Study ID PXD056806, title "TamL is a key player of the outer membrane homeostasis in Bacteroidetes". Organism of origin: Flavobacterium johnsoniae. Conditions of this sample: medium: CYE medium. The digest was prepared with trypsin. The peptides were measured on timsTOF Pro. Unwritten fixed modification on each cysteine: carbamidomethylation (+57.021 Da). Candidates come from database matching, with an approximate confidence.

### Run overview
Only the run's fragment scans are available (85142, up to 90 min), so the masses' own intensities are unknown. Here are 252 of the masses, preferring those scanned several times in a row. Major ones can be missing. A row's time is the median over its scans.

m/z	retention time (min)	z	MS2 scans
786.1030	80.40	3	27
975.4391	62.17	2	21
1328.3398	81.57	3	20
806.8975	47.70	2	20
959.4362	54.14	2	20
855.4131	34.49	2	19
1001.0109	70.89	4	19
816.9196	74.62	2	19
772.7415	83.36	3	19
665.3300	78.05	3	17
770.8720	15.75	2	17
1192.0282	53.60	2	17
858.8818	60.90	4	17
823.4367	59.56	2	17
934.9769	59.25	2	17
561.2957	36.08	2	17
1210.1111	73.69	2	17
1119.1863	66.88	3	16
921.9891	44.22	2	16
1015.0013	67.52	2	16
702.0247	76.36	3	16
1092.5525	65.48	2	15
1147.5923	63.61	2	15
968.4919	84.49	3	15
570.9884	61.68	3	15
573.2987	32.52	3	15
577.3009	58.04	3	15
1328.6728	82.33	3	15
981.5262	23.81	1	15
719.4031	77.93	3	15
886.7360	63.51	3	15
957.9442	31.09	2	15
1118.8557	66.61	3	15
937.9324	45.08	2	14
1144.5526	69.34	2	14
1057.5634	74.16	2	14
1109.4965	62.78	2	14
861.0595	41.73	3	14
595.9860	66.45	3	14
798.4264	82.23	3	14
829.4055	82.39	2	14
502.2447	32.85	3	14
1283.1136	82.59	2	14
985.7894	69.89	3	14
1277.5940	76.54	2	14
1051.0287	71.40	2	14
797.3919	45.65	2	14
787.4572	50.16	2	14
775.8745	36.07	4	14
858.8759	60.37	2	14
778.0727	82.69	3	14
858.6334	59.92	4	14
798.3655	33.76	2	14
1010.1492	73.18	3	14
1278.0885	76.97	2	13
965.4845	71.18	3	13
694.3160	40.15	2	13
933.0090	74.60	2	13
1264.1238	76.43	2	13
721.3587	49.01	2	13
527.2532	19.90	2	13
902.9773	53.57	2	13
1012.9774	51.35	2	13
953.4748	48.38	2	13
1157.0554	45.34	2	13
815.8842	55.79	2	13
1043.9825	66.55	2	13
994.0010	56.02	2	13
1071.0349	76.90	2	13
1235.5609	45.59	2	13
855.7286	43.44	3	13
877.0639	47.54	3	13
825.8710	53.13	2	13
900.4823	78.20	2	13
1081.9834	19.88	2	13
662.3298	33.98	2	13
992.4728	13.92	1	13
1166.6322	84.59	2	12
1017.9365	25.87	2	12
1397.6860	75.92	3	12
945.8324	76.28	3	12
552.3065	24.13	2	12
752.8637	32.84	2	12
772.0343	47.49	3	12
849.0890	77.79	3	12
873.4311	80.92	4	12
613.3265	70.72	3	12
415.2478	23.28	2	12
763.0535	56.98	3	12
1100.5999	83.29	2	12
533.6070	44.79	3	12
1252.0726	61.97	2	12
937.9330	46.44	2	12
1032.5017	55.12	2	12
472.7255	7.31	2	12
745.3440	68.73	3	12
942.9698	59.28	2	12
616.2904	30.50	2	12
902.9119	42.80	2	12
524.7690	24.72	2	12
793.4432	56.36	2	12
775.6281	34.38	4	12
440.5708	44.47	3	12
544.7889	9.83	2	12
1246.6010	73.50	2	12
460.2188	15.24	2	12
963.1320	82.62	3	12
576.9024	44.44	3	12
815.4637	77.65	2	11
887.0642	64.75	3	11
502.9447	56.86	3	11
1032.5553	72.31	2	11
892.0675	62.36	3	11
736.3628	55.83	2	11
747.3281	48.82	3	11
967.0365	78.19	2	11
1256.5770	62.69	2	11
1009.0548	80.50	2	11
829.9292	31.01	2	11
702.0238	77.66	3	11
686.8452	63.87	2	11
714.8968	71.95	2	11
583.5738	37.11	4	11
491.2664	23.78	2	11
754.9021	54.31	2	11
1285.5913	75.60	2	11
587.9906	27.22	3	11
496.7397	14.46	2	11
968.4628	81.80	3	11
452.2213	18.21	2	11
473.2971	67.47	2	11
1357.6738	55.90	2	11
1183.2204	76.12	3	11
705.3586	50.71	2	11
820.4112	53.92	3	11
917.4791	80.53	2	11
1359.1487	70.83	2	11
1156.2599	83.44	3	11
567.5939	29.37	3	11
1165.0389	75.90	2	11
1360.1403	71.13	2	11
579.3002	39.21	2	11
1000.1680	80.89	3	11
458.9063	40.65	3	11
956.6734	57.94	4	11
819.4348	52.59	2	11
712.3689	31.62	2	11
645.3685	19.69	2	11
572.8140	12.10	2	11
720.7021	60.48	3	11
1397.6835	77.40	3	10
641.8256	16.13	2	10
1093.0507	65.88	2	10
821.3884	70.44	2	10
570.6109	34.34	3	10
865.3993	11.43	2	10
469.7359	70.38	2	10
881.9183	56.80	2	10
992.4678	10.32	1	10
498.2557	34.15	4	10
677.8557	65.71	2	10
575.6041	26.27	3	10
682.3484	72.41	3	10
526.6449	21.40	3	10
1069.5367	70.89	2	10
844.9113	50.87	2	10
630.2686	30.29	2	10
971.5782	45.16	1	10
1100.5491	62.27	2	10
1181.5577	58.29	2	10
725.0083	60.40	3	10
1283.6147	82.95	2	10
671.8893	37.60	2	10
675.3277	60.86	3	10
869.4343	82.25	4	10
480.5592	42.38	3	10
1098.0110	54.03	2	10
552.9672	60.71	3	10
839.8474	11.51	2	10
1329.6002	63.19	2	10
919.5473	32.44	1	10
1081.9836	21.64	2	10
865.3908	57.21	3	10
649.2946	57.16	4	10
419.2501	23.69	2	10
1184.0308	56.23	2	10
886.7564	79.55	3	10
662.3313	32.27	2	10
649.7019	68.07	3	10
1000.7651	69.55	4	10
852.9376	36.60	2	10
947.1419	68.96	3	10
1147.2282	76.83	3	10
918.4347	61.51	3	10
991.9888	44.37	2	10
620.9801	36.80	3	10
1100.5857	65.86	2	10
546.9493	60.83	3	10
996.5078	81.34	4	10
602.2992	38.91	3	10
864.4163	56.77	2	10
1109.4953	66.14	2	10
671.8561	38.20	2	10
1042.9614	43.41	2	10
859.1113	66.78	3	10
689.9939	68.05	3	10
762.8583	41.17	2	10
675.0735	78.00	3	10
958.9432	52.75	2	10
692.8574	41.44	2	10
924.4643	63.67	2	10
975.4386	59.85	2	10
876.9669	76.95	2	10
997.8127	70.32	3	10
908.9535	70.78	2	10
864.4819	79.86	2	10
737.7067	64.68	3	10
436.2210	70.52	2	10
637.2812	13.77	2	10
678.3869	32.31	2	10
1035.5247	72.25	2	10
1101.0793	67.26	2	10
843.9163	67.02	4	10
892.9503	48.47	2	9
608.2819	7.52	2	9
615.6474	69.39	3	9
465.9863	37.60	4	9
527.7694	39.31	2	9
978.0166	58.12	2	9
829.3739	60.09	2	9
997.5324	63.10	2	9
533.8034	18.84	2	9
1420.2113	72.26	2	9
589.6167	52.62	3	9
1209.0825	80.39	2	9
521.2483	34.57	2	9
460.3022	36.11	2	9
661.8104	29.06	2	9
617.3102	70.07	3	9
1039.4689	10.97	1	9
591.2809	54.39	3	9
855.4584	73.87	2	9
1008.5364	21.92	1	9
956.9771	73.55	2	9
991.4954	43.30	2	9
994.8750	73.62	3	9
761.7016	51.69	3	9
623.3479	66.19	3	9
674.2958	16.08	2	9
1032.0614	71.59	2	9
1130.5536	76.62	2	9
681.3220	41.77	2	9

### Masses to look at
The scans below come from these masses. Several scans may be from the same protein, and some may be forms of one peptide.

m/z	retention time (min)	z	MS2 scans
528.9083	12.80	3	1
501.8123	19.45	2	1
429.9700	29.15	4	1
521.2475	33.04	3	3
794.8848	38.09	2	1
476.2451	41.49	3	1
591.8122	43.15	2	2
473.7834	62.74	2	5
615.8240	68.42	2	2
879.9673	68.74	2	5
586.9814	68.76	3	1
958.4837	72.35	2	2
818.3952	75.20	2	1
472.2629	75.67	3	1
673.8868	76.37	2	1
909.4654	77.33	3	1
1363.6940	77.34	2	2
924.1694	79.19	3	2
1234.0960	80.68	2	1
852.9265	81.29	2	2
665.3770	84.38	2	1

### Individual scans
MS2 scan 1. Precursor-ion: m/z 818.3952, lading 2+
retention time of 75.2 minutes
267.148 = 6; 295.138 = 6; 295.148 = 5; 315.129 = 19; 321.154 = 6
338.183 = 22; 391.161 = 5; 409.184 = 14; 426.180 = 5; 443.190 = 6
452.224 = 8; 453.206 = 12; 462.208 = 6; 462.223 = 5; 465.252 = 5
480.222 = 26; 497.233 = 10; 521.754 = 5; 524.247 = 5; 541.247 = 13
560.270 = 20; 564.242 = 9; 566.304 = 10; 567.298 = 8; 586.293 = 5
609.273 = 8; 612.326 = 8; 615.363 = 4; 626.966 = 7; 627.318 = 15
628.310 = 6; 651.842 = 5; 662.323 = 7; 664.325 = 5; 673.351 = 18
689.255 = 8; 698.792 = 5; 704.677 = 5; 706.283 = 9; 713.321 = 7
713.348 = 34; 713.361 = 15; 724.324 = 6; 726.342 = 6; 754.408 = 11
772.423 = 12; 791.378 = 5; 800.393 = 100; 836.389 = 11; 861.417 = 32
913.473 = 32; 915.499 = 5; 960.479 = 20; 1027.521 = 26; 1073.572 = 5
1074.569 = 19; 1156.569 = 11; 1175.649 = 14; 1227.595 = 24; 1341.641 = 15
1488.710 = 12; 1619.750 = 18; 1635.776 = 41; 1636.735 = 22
Likeliest peptide: FFNAENISFIDYR (almost certain)
Fragment assignments: 267.148 is a2; 295.148 is b2; 315.129 is int(NAE); 321.154 is y2-NH3; 338.183 is y2; 409.184 is b3; 453.206 is y3; 462.208 is b4-H2O; 480.222 is b4; 566.304 is y4; 609.273 is b5; 662.323 is y11-H2O²⁺; 706.283 is b6-NH3; 713.361 is y5; 800.393 is y6; 836.389 is b7; 913.473 is y7; 1027.521 is y8; 1156.569 is y9; 1227.595 is y10; 1341.641 is y11; 1488.710 is y12; 1635.776 is p
Apparently also in the isolation window: ASSSQVLVFSYIGM(ox)K, 2+, precursor 816.92. Ions: 560.270 is b6; 627.318 is y5; 673.351 is b7; 772.423 is b8; 861.417 is y7; 960.479 is y8; 1073.572 is y9

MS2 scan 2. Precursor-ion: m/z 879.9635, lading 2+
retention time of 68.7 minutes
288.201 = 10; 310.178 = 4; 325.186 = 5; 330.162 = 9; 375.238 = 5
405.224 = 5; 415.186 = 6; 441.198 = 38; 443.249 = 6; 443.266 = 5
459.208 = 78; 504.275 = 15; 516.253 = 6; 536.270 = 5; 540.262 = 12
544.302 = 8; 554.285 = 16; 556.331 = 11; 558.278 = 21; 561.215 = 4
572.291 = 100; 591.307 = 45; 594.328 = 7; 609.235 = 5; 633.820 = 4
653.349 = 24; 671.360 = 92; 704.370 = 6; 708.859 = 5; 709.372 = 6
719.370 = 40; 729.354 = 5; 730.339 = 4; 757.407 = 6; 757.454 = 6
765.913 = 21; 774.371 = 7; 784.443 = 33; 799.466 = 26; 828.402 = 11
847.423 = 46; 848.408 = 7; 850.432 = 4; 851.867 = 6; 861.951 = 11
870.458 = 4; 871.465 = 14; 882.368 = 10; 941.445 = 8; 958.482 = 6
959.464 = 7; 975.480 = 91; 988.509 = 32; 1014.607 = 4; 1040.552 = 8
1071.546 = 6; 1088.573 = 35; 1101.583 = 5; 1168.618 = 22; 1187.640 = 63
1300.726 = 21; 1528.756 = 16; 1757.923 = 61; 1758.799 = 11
Likeliest peptide: DITEIVIQQQSESLR (almost certain)
Fragment assignments: 288.201 is y2; 330.162 is b3; 375.238 is y3; 441.198 is b4-H2O; 443.249 is int(TEIV); 459.208 is b4; 504.275 is y4; 536.270 is y9-NH3²⁺; 554.285 is b5-H2O; 572.291 is b5; 591.307 is y5; 594.328 is y10²⁺; 653.349 is b6-H2O; 671.360 is b6; 719.370 is y6; 757.407 is y13-NH3²⁺; 765.913 is y13²⁺; 784.443 is b7; 847.423 is y7; 871.465 is p-NH3²⁺; 975.480 is y8; 1040.552 is b9; 1071.546 is y9-NH3; 1088.573 is y9; 1168.618 is b10; 1187.640 is y10; 1300.726 is y11

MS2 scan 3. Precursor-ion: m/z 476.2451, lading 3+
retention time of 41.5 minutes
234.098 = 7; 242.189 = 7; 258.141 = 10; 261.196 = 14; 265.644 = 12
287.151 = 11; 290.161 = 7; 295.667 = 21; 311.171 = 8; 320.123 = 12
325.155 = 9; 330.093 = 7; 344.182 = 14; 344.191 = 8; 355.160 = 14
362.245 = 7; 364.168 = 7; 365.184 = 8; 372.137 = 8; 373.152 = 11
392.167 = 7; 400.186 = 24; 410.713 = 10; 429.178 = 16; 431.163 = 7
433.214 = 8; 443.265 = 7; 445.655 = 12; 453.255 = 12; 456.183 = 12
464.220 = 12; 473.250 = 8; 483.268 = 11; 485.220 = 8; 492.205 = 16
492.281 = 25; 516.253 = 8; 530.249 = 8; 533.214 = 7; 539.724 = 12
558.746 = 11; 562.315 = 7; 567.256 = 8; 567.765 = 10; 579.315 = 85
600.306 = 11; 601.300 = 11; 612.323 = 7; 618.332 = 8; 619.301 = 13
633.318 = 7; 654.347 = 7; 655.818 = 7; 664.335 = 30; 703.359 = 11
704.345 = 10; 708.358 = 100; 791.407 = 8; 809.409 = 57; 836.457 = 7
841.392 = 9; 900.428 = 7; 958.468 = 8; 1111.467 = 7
Likeliest peptide: VKNEFTESMTLK (highly likely)
Fragment assignments: 290.161 is y5²⁺; 433.214 is int(SMTL); 492.205 is int(NEFT); 492.281 is y4; 579.315 is y5; 600.306 is b5-H2O; 601.300 is b5-NH3; 618.332 is b5; 655.818 is y11-NH3²⁺; 664.335 is y11²⁺; 708.358 is y6; 791.407 is y7-H2O; 809.409 is y7

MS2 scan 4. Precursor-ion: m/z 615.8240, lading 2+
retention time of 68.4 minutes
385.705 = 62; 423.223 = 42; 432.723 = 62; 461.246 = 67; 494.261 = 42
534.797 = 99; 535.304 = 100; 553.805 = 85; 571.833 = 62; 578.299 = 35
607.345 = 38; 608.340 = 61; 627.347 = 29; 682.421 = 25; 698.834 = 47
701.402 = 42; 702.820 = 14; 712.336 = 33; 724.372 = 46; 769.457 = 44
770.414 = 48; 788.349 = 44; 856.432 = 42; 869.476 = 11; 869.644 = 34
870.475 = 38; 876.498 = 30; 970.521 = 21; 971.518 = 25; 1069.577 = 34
Likeliest peptide: YPTVYLAFEK (almost certain)
Fragment assignments: 385.705 is y6²⁺; 423.223 is y3; 494.261 is y4; 607.345 is y5; 770.414 is y6; 869.476 is y7; 970.521 is y8; 971.518 is y8 M+1

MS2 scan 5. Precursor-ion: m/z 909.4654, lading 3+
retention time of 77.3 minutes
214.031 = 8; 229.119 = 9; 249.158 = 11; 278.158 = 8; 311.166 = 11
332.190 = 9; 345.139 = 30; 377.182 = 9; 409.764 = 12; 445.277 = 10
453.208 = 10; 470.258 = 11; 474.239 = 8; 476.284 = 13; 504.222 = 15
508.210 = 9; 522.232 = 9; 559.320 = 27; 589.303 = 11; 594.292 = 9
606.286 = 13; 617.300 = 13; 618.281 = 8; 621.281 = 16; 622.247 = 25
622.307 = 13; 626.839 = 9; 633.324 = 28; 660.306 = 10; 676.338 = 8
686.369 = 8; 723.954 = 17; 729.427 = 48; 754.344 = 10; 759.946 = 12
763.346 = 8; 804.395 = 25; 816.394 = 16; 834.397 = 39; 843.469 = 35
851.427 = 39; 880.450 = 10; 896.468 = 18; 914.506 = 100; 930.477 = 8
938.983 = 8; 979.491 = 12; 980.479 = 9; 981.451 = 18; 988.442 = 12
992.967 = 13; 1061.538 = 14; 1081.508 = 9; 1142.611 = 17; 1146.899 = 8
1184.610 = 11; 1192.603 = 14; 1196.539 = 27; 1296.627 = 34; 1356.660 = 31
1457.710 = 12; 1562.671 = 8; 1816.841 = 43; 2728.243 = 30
Likeliest peptide: LYNLEFAQVNYTQDIANGINLNAK (almost certain)
Fragment assignments: 249.158 is a2; 332.190 is y3; 345.139 is int(TQD); 377.182 is int(VNY); 445.277 is y4; 559.320 is y5; 626.839 is y12-H2O²⁺; 633.324 is b5; 686.369 is y13²⁺; 729.427 is y7; 834.397 is b7-NH3; 843.469 is y8; 851.427 is b7; 914.506 is y9; 979.491 is b8; 1061.538 is b9-NH3; 1142.611 is y11; 1192.603 is b10

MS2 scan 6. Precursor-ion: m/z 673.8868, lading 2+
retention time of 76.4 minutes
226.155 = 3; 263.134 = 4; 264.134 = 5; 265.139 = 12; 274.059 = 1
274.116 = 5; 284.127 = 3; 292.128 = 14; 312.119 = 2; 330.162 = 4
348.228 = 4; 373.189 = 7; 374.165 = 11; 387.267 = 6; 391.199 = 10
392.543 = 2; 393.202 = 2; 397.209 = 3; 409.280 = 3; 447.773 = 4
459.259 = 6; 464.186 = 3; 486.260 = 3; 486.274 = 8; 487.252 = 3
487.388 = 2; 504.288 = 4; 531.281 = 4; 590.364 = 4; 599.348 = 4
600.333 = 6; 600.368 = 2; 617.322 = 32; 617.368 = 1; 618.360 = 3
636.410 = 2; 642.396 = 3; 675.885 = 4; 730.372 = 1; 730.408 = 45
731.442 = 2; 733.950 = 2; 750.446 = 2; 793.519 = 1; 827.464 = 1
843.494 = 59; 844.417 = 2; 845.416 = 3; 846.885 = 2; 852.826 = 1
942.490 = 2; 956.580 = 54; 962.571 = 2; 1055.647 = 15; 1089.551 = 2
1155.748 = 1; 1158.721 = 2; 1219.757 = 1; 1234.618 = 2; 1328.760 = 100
Likeliest peptide: QYVILIDDVIR (almost certain)
Fragment assignments: 264.134 is a2; 274.116 is b2-H2O; 292.128 is b2; 373.189 is b3-H2O; 374.165 is b3-NH3; 387.267 is y3; 391.199 is b3; 486.274 is b4-H2O; 487.252 is b4-NH3; 504.288 is b4; 599.348 is b5-H2O; 600.333 is b5-NH3; 617.322 is y5; 617.368 is b5; 730.408 is y6; 827.464 is b7-H2O; 843.494 is y7; 942.490 is b8-H2O; 956.580 is y8; 1055.647 is y9

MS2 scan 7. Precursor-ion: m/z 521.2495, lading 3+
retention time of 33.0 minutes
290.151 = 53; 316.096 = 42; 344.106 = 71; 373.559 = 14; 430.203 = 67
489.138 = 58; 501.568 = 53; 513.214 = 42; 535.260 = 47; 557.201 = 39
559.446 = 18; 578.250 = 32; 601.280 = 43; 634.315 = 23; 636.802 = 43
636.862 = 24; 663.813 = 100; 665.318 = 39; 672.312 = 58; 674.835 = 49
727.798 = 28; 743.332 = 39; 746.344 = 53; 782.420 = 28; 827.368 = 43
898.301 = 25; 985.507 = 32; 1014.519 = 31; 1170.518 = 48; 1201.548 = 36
Likeliest peptide: AFAASEKNYEFER (highly likely)
Fragment assignments: 290.151 is b3; 430.203 is b5-H2O; 601.280 is y9²⁺; 636.802 is y10²⁺; 663.813 is y11-NH3²⁺; 672.312 is y11²⁺; 743.332 is y5; 1201.548 is y9

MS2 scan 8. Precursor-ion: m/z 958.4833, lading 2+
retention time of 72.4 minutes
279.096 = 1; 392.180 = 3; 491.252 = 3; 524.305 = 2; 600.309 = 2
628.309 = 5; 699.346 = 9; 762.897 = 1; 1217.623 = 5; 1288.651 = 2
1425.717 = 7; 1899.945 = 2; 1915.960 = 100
Likeliest peptide: DYLVHAPYQSFAYLTK (highly likely)
Fragment assignments: 279.096 is b2; 392.180 is b3; 491.252 is b4; 524.305 is y4; 600.309 is y10-H2O²⁺; 628.309 is b5; 699.346 is b6; 762.897 is y13²⁺; 1217.623 is y10; 1288.651 is y11; 1425.717 is y12; 1915.960 is p

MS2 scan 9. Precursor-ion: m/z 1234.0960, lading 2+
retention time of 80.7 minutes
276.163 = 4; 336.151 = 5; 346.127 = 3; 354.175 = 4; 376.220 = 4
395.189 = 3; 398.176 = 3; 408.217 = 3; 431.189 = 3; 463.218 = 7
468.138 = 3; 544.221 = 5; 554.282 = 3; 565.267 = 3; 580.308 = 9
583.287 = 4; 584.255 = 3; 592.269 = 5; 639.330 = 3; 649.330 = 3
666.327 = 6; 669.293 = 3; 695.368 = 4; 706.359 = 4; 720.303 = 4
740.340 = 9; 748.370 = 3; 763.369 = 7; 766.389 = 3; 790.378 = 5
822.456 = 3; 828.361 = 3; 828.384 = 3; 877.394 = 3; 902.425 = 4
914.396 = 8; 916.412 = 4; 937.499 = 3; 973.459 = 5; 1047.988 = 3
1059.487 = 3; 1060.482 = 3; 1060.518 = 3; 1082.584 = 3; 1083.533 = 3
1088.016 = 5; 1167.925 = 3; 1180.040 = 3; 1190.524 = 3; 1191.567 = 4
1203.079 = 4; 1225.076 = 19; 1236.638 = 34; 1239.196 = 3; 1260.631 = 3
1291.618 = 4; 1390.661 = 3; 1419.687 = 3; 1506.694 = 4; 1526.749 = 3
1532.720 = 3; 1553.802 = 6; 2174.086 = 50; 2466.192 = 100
Likeliest peptide: VYIFGNAGLNEVYISSADFMTR (highly likely)
Fragment assignments: 276.163 is y2; 376.220 is b3; 554.282 is y4; 580.308 is b5; 669.293 is y5; 740.340 is y6; 748.370 is b7-NH3; 914.396 is y8; 1190.524 is y10; 1225.076 is p-H2O²⁺; 1260.631 is b12-NH3; 1532.720 is y13; 1553.802 is b14

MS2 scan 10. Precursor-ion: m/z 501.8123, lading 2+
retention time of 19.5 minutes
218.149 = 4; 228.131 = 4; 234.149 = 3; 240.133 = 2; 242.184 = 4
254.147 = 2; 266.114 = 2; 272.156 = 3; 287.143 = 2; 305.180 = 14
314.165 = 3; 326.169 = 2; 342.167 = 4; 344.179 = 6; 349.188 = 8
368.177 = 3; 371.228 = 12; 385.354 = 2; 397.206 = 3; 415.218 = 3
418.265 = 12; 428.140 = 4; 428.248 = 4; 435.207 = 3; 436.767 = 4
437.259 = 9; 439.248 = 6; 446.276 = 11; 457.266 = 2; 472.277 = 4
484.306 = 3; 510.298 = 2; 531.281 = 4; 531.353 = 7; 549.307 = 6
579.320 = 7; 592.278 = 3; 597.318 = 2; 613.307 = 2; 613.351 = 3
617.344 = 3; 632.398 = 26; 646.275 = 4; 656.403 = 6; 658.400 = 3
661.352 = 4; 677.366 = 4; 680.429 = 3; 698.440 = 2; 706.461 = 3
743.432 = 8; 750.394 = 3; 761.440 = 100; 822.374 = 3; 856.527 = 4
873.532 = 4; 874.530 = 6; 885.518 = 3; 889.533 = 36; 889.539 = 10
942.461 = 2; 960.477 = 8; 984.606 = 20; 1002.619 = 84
Likeliest peptide: LKETIIASK (almost certain)
Fragment assignments: 228.131 is b4-NH3²⁺; 234.149 is y2; 242.184 is b2; 305.180 is y3; 326.169 is int(ETI-H2O); 344.179 is int(ETI); 371.228 is b3; 418.265 is y4; 457.266 is int(ETII); 472.277 is b4; 531.353 is y5; 632.398 is y6; 680.429 is b6-H2O; 698.440 is b6; 743.432 is y7-H2O; 761.440 is y7; 856.527 is b8; 889.533 is y8; 1002.619 is p

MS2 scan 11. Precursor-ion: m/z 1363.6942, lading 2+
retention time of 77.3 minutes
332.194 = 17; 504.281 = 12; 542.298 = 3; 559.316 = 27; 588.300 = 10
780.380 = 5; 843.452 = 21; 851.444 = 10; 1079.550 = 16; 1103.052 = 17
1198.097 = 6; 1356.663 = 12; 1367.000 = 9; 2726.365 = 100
The same neutral mass as scan 5, at another charge and at about the same time. Shared peaks include that scan's b7, y3, y5 and y8.
Likeliest peptide: LYNLEFAQVNYTQDIANGINLNAK (highly likely)
Fragment assignments: 332.194 is y3; 504.281 is b4; 542.298 is y5-NH3; 559.316 is y5; 780.380 is b6; 843.452 is y8; 851.444 is b7; 1103.052 is y20-H2O²⁺; 2726.365 is p

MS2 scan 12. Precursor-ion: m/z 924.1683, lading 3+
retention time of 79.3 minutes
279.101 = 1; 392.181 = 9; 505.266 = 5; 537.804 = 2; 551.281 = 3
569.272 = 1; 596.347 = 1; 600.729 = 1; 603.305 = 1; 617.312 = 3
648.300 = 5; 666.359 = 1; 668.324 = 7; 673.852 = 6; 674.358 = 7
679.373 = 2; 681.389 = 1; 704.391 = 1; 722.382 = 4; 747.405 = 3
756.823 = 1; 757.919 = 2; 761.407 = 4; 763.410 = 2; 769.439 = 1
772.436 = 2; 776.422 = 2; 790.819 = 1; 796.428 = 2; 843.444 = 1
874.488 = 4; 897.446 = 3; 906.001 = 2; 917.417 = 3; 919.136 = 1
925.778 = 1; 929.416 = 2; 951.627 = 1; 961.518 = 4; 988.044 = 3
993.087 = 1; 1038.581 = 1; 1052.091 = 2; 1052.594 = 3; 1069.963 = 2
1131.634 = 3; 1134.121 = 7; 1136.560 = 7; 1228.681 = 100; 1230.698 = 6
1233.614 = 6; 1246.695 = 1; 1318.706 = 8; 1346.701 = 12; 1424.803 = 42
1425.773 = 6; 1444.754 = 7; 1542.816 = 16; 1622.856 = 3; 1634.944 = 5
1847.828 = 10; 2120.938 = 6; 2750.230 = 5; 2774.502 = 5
Likeliest peptide: YDLLYKPNEPLPVPGLSLDGSILEK (almost certain)
Fragment assignments: 279.101 is b2; 392.181 is b3; 505.266 is b4; 537.804 is y10²⁺; 551.281 is int(PNEPL); 617.312 is b10²⁺; 668.324 is b5; 673.852 is b11²⁺; 674.358 is b11²⁺ M+1; 704.391 is y14-NH3²⁺; 722.382 is b12²⁺; 761.407 is y7; 763.410 is b13-NH3²⁺; 769.439 is y15²⁺; 796.428 is b6; 874.488 is y8; 961.518 is y9; 988.044 is y19²⁺; 1052.091 is y20²⁺; 1052.594 is y20²⁺ M+1; 1131.634 is y11; 1136.560 is b9; 1228.681 is y12; 1233.614 is b10; 1246.695 is y23²⁺; 1318.706 is a11; 1346.701 is b11; 1424.803 is y14; 1542.816 is b13; 1622.856 is b14-NH3; 1634.944 is y16

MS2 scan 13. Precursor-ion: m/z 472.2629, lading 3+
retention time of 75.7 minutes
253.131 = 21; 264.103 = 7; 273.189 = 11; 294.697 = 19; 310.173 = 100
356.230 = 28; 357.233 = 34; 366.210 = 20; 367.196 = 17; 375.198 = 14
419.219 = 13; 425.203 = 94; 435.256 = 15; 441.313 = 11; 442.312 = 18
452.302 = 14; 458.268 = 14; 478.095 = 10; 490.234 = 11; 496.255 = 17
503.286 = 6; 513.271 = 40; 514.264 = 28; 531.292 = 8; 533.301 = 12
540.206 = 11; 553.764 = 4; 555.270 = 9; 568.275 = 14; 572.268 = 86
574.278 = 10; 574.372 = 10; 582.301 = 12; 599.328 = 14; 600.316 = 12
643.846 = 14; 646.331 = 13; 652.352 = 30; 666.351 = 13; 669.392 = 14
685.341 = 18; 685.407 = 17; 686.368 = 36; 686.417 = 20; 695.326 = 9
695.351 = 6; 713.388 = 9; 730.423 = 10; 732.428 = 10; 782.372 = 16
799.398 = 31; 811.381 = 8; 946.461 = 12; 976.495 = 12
Likeliest peptide: LKNIFNIFDYK (almost certain)
Fragment assignments: 310.173 is y2; 356.230 is b3; 425.203 is y3; 572.268 is y4; 713.388 is b6-NH3; 730.423 is b6; 782.372 is y6-NH3; 799.398 is y6; 946.461 is y7

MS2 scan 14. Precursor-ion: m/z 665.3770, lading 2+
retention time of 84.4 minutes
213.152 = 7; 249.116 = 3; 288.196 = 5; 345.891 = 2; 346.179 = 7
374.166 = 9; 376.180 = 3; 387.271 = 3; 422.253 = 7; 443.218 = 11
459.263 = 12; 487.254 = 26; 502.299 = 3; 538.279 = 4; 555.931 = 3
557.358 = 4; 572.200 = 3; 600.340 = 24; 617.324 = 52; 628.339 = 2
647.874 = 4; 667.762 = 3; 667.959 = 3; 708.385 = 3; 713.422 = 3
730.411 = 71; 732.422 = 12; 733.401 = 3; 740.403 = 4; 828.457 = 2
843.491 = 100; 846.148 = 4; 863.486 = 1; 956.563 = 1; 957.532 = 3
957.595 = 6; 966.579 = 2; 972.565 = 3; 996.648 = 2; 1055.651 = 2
Against scan 6, this peptide measures about 17.02 Da lighter. Recurring here: that scan's y3, y5, y6, y7, y8 and y9. Shifted by that mass: that scan's b5 to 600.340.
Likeliest peptide: (pyro)-QYVILIDDVIR (almost certain)
Fragment assignments: 346.179 is a3; 374.166 is b3; 387.271 is y3; 422.253 is y7²⁺; 459.263 is a4; 487.254 is b4; 502.299 is y4; 600.340 is b5; 617.324 is y5; 713.422 is b6; 730.411 is y6; 828.457 is b7; 843.491 is y7; 956.563 is y8; 1055.651 is y9

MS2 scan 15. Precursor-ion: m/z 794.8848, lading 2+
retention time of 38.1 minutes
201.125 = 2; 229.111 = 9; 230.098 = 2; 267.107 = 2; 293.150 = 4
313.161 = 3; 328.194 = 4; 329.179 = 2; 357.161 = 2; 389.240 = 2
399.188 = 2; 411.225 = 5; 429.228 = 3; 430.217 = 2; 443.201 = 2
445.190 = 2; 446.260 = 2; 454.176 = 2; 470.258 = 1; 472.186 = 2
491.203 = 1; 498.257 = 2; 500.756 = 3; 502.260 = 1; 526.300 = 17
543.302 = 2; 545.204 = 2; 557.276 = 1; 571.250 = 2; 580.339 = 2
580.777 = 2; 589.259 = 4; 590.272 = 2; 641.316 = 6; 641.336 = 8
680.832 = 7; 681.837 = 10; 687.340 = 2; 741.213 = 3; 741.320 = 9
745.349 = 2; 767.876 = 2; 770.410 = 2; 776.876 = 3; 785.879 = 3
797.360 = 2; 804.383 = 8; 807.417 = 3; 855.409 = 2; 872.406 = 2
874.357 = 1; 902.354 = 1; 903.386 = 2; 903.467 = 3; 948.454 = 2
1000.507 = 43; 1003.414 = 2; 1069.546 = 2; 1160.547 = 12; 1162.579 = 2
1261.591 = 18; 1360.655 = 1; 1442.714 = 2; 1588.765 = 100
Likeliest peptide: VEVTCPVYDHEIK (almost certain)
Fragment assignments: 201.125 is a2; 357.161 is int(CPV); 389.240 is y3; 411.225 is b4-H2O; 429.228 is b4; 500.756 is y8²⁺; 526.300 is y4; 571.250 is b5-H2O; 580.777 is y9²⁺; 589.259 is b5; 641.316 is y5; 680.832 is y11²⁺; 741.320 is int(PVYDHE); 745.349 is y12²⁺; 785.879 is p-H2O²⁺; 804.383 is y6; 903.467 is y7; 948.454 is b8; 1000.507 is y8; 1160.547 is y9; 1261.591 is y10; 1360.655 is y11; 1588.765 is p

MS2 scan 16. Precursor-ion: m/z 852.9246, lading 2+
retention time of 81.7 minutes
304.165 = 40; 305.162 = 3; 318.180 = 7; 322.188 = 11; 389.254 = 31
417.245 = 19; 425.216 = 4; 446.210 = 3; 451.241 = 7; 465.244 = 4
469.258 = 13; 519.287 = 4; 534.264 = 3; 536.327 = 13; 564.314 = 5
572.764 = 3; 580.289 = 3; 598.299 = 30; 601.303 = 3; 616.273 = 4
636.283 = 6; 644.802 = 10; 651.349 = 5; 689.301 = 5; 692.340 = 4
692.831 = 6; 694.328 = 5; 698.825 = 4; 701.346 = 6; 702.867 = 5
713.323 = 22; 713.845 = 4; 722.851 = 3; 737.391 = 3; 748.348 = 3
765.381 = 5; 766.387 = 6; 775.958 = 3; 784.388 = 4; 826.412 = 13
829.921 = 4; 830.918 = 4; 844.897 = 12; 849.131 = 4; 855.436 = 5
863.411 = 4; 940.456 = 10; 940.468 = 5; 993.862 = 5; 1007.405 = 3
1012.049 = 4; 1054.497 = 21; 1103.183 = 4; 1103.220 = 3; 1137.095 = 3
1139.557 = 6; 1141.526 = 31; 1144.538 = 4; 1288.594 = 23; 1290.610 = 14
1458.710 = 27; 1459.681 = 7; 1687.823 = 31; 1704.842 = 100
Likeliest peptide: FVGIFSNNLDEFFR (almost certain)
Fragment assignments: 304.165 is b3; 305.162 is y2-NH3; 318.180 is int(GIF); 322.188 is y2; 389.254 is a4; 417.245 is b4; 469.258 is y3; 536.327 is a5; 564.314 is b5; 580.289 is y4-H2O; 598.299 is y4; 636.283 is y10-NH3²⁺; 644.802 is y10²⁺; 651.349 is b6; 692.340 is y11-H2O²⁺; 692.831 is y11-NH3²⁺; 701.346 is y11²⁺; 713.323 is y5; 765.381 is b7; 826.412 is y6; 940.456 is y7; 1054.497 is y8; 1141.526 is y9; 1288.594 is y10; 1458.710 is y12; 1704.842 is p

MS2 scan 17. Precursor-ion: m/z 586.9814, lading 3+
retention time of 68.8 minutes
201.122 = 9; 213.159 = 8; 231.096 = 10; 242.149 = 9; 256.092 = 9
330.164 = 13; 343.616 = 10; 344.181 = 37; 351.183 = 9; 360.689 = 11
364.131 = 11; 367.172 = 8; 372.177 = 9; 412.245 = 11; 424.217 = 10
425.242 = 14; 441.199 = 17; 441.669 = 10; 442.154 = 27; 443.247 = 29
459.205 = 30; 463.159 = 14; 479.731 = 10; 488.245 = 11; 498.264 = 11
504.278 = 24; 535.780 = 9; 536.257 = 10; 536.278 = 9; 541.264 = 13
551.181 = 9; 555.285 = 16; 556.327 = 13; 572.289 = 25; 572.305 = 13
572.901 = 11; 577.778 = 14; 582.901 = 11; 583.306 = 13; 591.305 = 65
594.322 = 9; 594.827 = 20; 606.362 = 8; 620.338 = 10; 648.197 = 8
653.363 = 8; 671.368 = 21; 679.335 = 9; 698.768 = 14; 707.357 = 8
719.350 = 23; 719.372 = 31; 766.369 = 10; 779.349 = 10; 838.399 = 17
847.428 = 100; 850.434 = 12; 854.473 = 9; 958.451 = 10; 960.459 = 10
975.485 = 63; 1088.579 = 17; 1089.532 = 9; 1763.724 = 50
The same neutral mass as scan 2, at another charge and at about the same time. Recurring here: that scan's b6, y4, y5, y6, y7, y8, y9 and y10²⁺.
Likeliest peptide: DITEIVIQQQSESLR (almost certain)
Fragment assignments: 201.122 is a2; 213.159 is int(IV); 231.096 is int(TE); 242.149 is int(IQ); 330.164 is b3; 344.181 is int(ITE); 351.183 is y6-H2O²⁺; 424.217 is y7²⁺; 441.199 is b4-H2O; 443.247 is int(TEIV); 459.205 is b4; 479.731 is y8-NH3²⁺; 488.245 is y8²⁺; 498.264 is int(IQQQ); 504.278 is y4; 535.780 is y9-H2O²⁺; 536.278 is y9-NH3²⁺; 572.289 is b5; 591.305 is y5; 594.322 is y10²⁺; 653.363 is b6-H2O; 671.368 is b6; 719.372 is y6; 847.428 is y7; 958.451 is y8-NH3; 975.485 is y8; 1088.579 is y9

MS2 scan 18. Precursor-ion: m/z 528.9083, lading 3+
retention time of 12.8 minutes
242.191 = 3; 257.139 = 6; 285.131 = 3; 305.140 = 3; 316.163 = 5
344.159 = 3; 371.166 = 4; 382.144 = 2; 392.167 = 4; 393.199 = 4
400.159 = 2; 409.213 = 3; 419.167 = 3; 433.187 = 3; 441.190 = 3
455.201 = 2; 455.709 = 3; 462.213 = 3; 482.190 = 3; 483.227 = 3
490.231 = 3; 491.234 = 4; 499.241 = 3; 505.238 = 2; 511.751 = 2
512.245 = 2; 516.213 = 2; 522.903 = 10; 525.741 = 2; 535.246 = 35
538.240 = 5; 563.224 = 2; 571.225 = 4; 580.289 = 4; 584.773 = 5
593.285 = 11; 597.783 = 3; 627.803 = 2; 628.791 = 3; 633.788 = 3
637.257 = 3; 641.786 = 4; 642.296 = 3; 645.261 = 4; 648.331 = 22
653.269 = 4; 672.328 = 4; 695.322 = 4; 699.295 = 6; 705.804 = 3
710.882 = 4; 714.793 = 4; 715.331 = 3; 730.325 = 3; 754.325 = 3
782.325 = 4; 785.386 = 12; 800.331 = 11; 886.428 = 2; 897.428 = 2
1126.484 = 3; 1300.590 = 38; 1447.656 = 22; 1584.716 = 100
Likeliest peptide: HFN(deam)GNQTHIGTSDR (almost certain)
Fragment assignments: 257.139 is a2; 285.131 is b2; 344.159 is int(NQT); 393.199 is y7²⁺; 400.159 is b3; 483.227 is y13³⁺; 499.241 is y9-NH3²⁺; 522.903 is p-H2O³⁺; 525.741 is b9²⁺; 535.246 is y5; 571.225 is b5; 584.773 is y11-NH3²⁺; 593.285 is y11²⁺; 641.786 is y12-H2O²⁺; 648.331 is y6; 705.804 is b13²⁺; 715.331 is y13-H2O²⁺; 782.325 is b7-H2O; 785.386 is y7; 800.331 is b7; 886.428 is y8; 1300.590 is y12; 1447.656 is y13; 1584.716 is p

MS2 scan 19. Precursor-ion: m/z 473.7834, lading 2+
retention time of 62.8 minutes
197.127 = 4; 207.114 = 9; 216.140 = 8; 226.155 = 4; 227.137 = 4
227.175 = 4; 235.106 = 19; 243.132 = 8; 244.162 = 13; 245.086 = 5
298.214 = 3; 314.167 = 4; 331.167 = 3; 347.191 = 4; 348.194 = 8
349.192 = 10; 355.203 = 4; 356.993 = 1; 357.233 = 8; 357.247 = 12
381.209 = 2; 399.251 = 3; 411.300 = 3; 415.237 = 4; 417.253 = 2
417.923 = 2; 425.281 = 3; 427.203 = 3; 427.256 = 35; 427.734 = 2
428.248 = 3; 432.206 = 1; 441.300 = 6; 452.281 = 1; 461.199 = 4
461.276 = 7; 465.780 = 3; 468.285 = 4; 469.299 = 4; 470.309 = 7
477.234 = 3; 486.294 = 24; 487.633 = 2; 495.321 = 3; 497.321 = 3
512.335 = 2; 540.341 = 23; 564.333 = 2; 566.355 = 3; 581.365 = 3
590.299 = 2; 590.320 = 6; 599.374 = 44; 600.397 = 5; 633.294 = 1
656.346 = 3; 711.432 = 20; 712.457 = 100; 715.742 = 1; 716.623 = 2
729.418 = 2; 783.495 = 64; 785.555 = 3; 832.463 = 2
Likeliest peptide: YALIEIPK (almost certain)
Fragment assignments: 207.114 is a2; 226.155 is y2-H2O; 227.137 is y2-NH3; 227.175 is int(LI); 235.106 is b2; 243.132 is int(IE); 244.162 is y2; 298.214 is int(ALI); 348.194 is b3; 357.247 is y3; 427.256 is int(ALIE); 461.276 is b4; 468.285 is y4-H2O; 469.299 is int(LIEI); 486.294 is y4; 581.365 is y5-H2O; 590.320 is b5; 599.374 is y5; 712.457 is y6; 783.495 is y7

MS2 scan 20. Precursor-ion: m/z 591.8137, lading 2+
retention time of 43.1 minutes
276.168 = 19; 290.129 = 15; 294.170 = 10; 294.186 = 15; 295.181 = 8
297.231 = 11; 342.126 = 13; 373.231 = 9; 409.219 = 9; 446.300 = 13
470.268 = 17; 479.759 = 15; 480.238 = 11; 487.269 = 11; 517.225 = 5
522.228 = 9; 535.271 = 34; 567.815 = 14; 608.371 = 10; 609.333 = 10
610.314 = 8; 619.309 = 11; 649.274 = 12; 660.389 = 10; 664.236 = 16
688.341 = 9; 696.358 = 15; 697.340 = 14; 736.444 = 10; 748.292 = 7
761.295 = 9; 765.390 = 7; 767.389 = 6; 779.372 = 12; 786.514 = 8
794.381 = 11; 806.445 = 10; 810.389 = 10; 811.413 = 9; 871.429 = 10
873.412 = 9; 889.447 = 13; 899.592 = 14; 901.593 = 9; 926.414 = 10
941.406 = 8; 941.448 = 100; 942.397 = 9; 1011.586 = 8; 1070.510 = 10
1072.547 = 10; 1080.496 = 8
Likeliest peptide: LKMNSLSDFK (almost certain)
Fragment assignments: 294.186 is y2; 373.231 is b3; 487.269 is b4; 535.271 is y9²⁺; 609.333 is y5; 696.358 is y6; 810.389 is y7; 871.429 is b8-H2O; 889.447 is b8; 941.448 is y8

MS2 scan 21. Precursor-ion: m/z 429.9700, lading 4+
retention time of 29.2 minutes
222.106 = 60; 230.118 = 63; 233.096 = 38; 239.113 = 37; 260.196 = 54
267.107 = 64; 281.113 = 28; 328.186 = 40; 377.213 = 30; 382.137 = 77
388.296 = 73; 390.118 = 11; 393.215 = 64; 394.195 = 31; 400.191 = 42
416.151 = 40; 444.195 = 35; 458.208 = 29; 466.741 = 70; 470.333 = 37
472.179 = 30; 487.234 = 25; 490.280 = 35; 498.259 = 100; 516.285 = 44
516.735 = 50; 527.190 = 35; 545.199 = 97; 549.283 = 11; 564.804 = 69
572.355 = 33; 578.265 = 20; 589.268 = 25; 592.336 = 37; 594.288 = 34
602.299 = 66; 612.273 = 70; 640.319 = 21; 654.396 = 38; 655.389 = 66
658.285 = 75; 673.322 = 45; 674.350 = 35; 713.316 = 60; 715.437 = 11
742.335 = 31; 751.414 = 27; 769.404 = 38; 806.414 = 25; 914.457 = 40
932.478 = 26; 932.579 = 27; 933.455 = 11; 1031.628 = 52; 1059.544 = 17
Compared with scan 15, this peptide measures about 128.10 Da heavier. Recurring here: scan 15's b5. Moved by the same mass, divided by the ion's charge: scan 15's y4 to 654.396 (y5 here), y6 to 932.478 (y7 here), y8²⁺ to 564.804 (y9²⁺ here).
Likeliest peptide: VEVTCPVYDHEIKK (highly likely)
Fragment assignments: 328.186 is b3; 388.296 is y3; 466.741 is y7²⁺; 516.285 is y8²⁺; 564.804 is y9²⁺; 589.268 is b5; 654.396 is y5; 751.414 is y6-H2O; 914.457 is y7-H2O; 932.478 is y7

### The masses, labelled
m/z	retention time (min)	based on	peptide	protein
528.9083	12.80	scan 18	HFN(deam)GNQTHIGTSDR	Carboxypeptidase-like regulatory domain-containing protein (A5FNP6)
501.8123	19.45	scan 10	LKETIIASK	Carboxypeptidase-like regulatory domain-containing protein (A5FNP6)
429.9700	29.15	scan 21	VEVTCPVYDHEIKK	ppk
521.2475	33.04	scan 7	AFAASEKNYEFER	Carboxypeptidase-like regulatory domain-containing protein (A5FNP6)
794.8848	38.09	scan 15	VEVTCPVYDHEIK	ppk
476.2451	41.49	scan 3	VKNEFTESMTLK	Carboxypeptidase-like regulatory domain-containing protein (A5FNP6)
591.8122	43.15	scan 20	LKMNSLSDFK	ppk
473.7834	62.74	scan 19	YALIEIPK	ppk
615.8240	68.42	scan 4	YPTVYLAFEK	Carboxypeptidase-like regulatory domain-containing protein (A5FNP6)
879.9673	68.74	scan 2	DITEIVIQQQSESLR	ppk
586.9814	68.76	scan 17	DITEIVIQQQSESLR	ppk
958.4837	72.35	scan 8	DYLVHAPYQSFAYLTK	ppk
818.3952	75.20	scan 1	FFNAENISFIDYR	Carboxypeptidase-like regulatory domain-containing protein (A5FNP6)
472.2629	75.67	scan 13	LKNIFNIFDYK	ppk
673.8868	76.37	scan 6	QYVILIDDVIR	ppk
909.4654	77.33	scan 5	LYNLEFAQVNYTQDIANGINLNAK	Carboxypeptidase-like regulatory domain-containing protein (A5FNP6)
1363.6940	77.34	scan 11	LYNLEFAQVNYTQDIANGINLNAK	Carboxypeptidase-like regulatory domain-containing protein (A5FNP6)
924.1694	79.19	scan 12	YDLLYKPNEPLPVPGLSLDGSILEK	ppk
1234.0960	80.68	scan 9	VYIFGNAGLNEVYISSADFMTR	ppk
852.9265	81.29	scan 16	FVGIFSNNLDEFFR	ppk
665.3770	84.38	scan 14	(pyro)-QYVILIDDVIR	ppk

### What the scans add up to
- Scans 1, 3, 4, 5, 7, 10, 11 and 18: 7 peptides of Carboxypeptidase-like regulatory domain-containing protein (Fjoh_0129, A5FNP6). These scans cover residues 192-200, 299-310, 550-573, 648-670 and 696-722 of its 829 residues.
- Scans 2, 6, 8, 9, 12, 13, 14, 15, 16, 17, 19, 20 and 21: 11 peptides of Polyphosphate kinase (ppk, A0A1M5IBI1). These scans cover residues 37-50, 81-95, 171-178, 193-203, 206-216, 307-331, 336-351, 531-540, 591-612 and 618-631 of its 692 residues.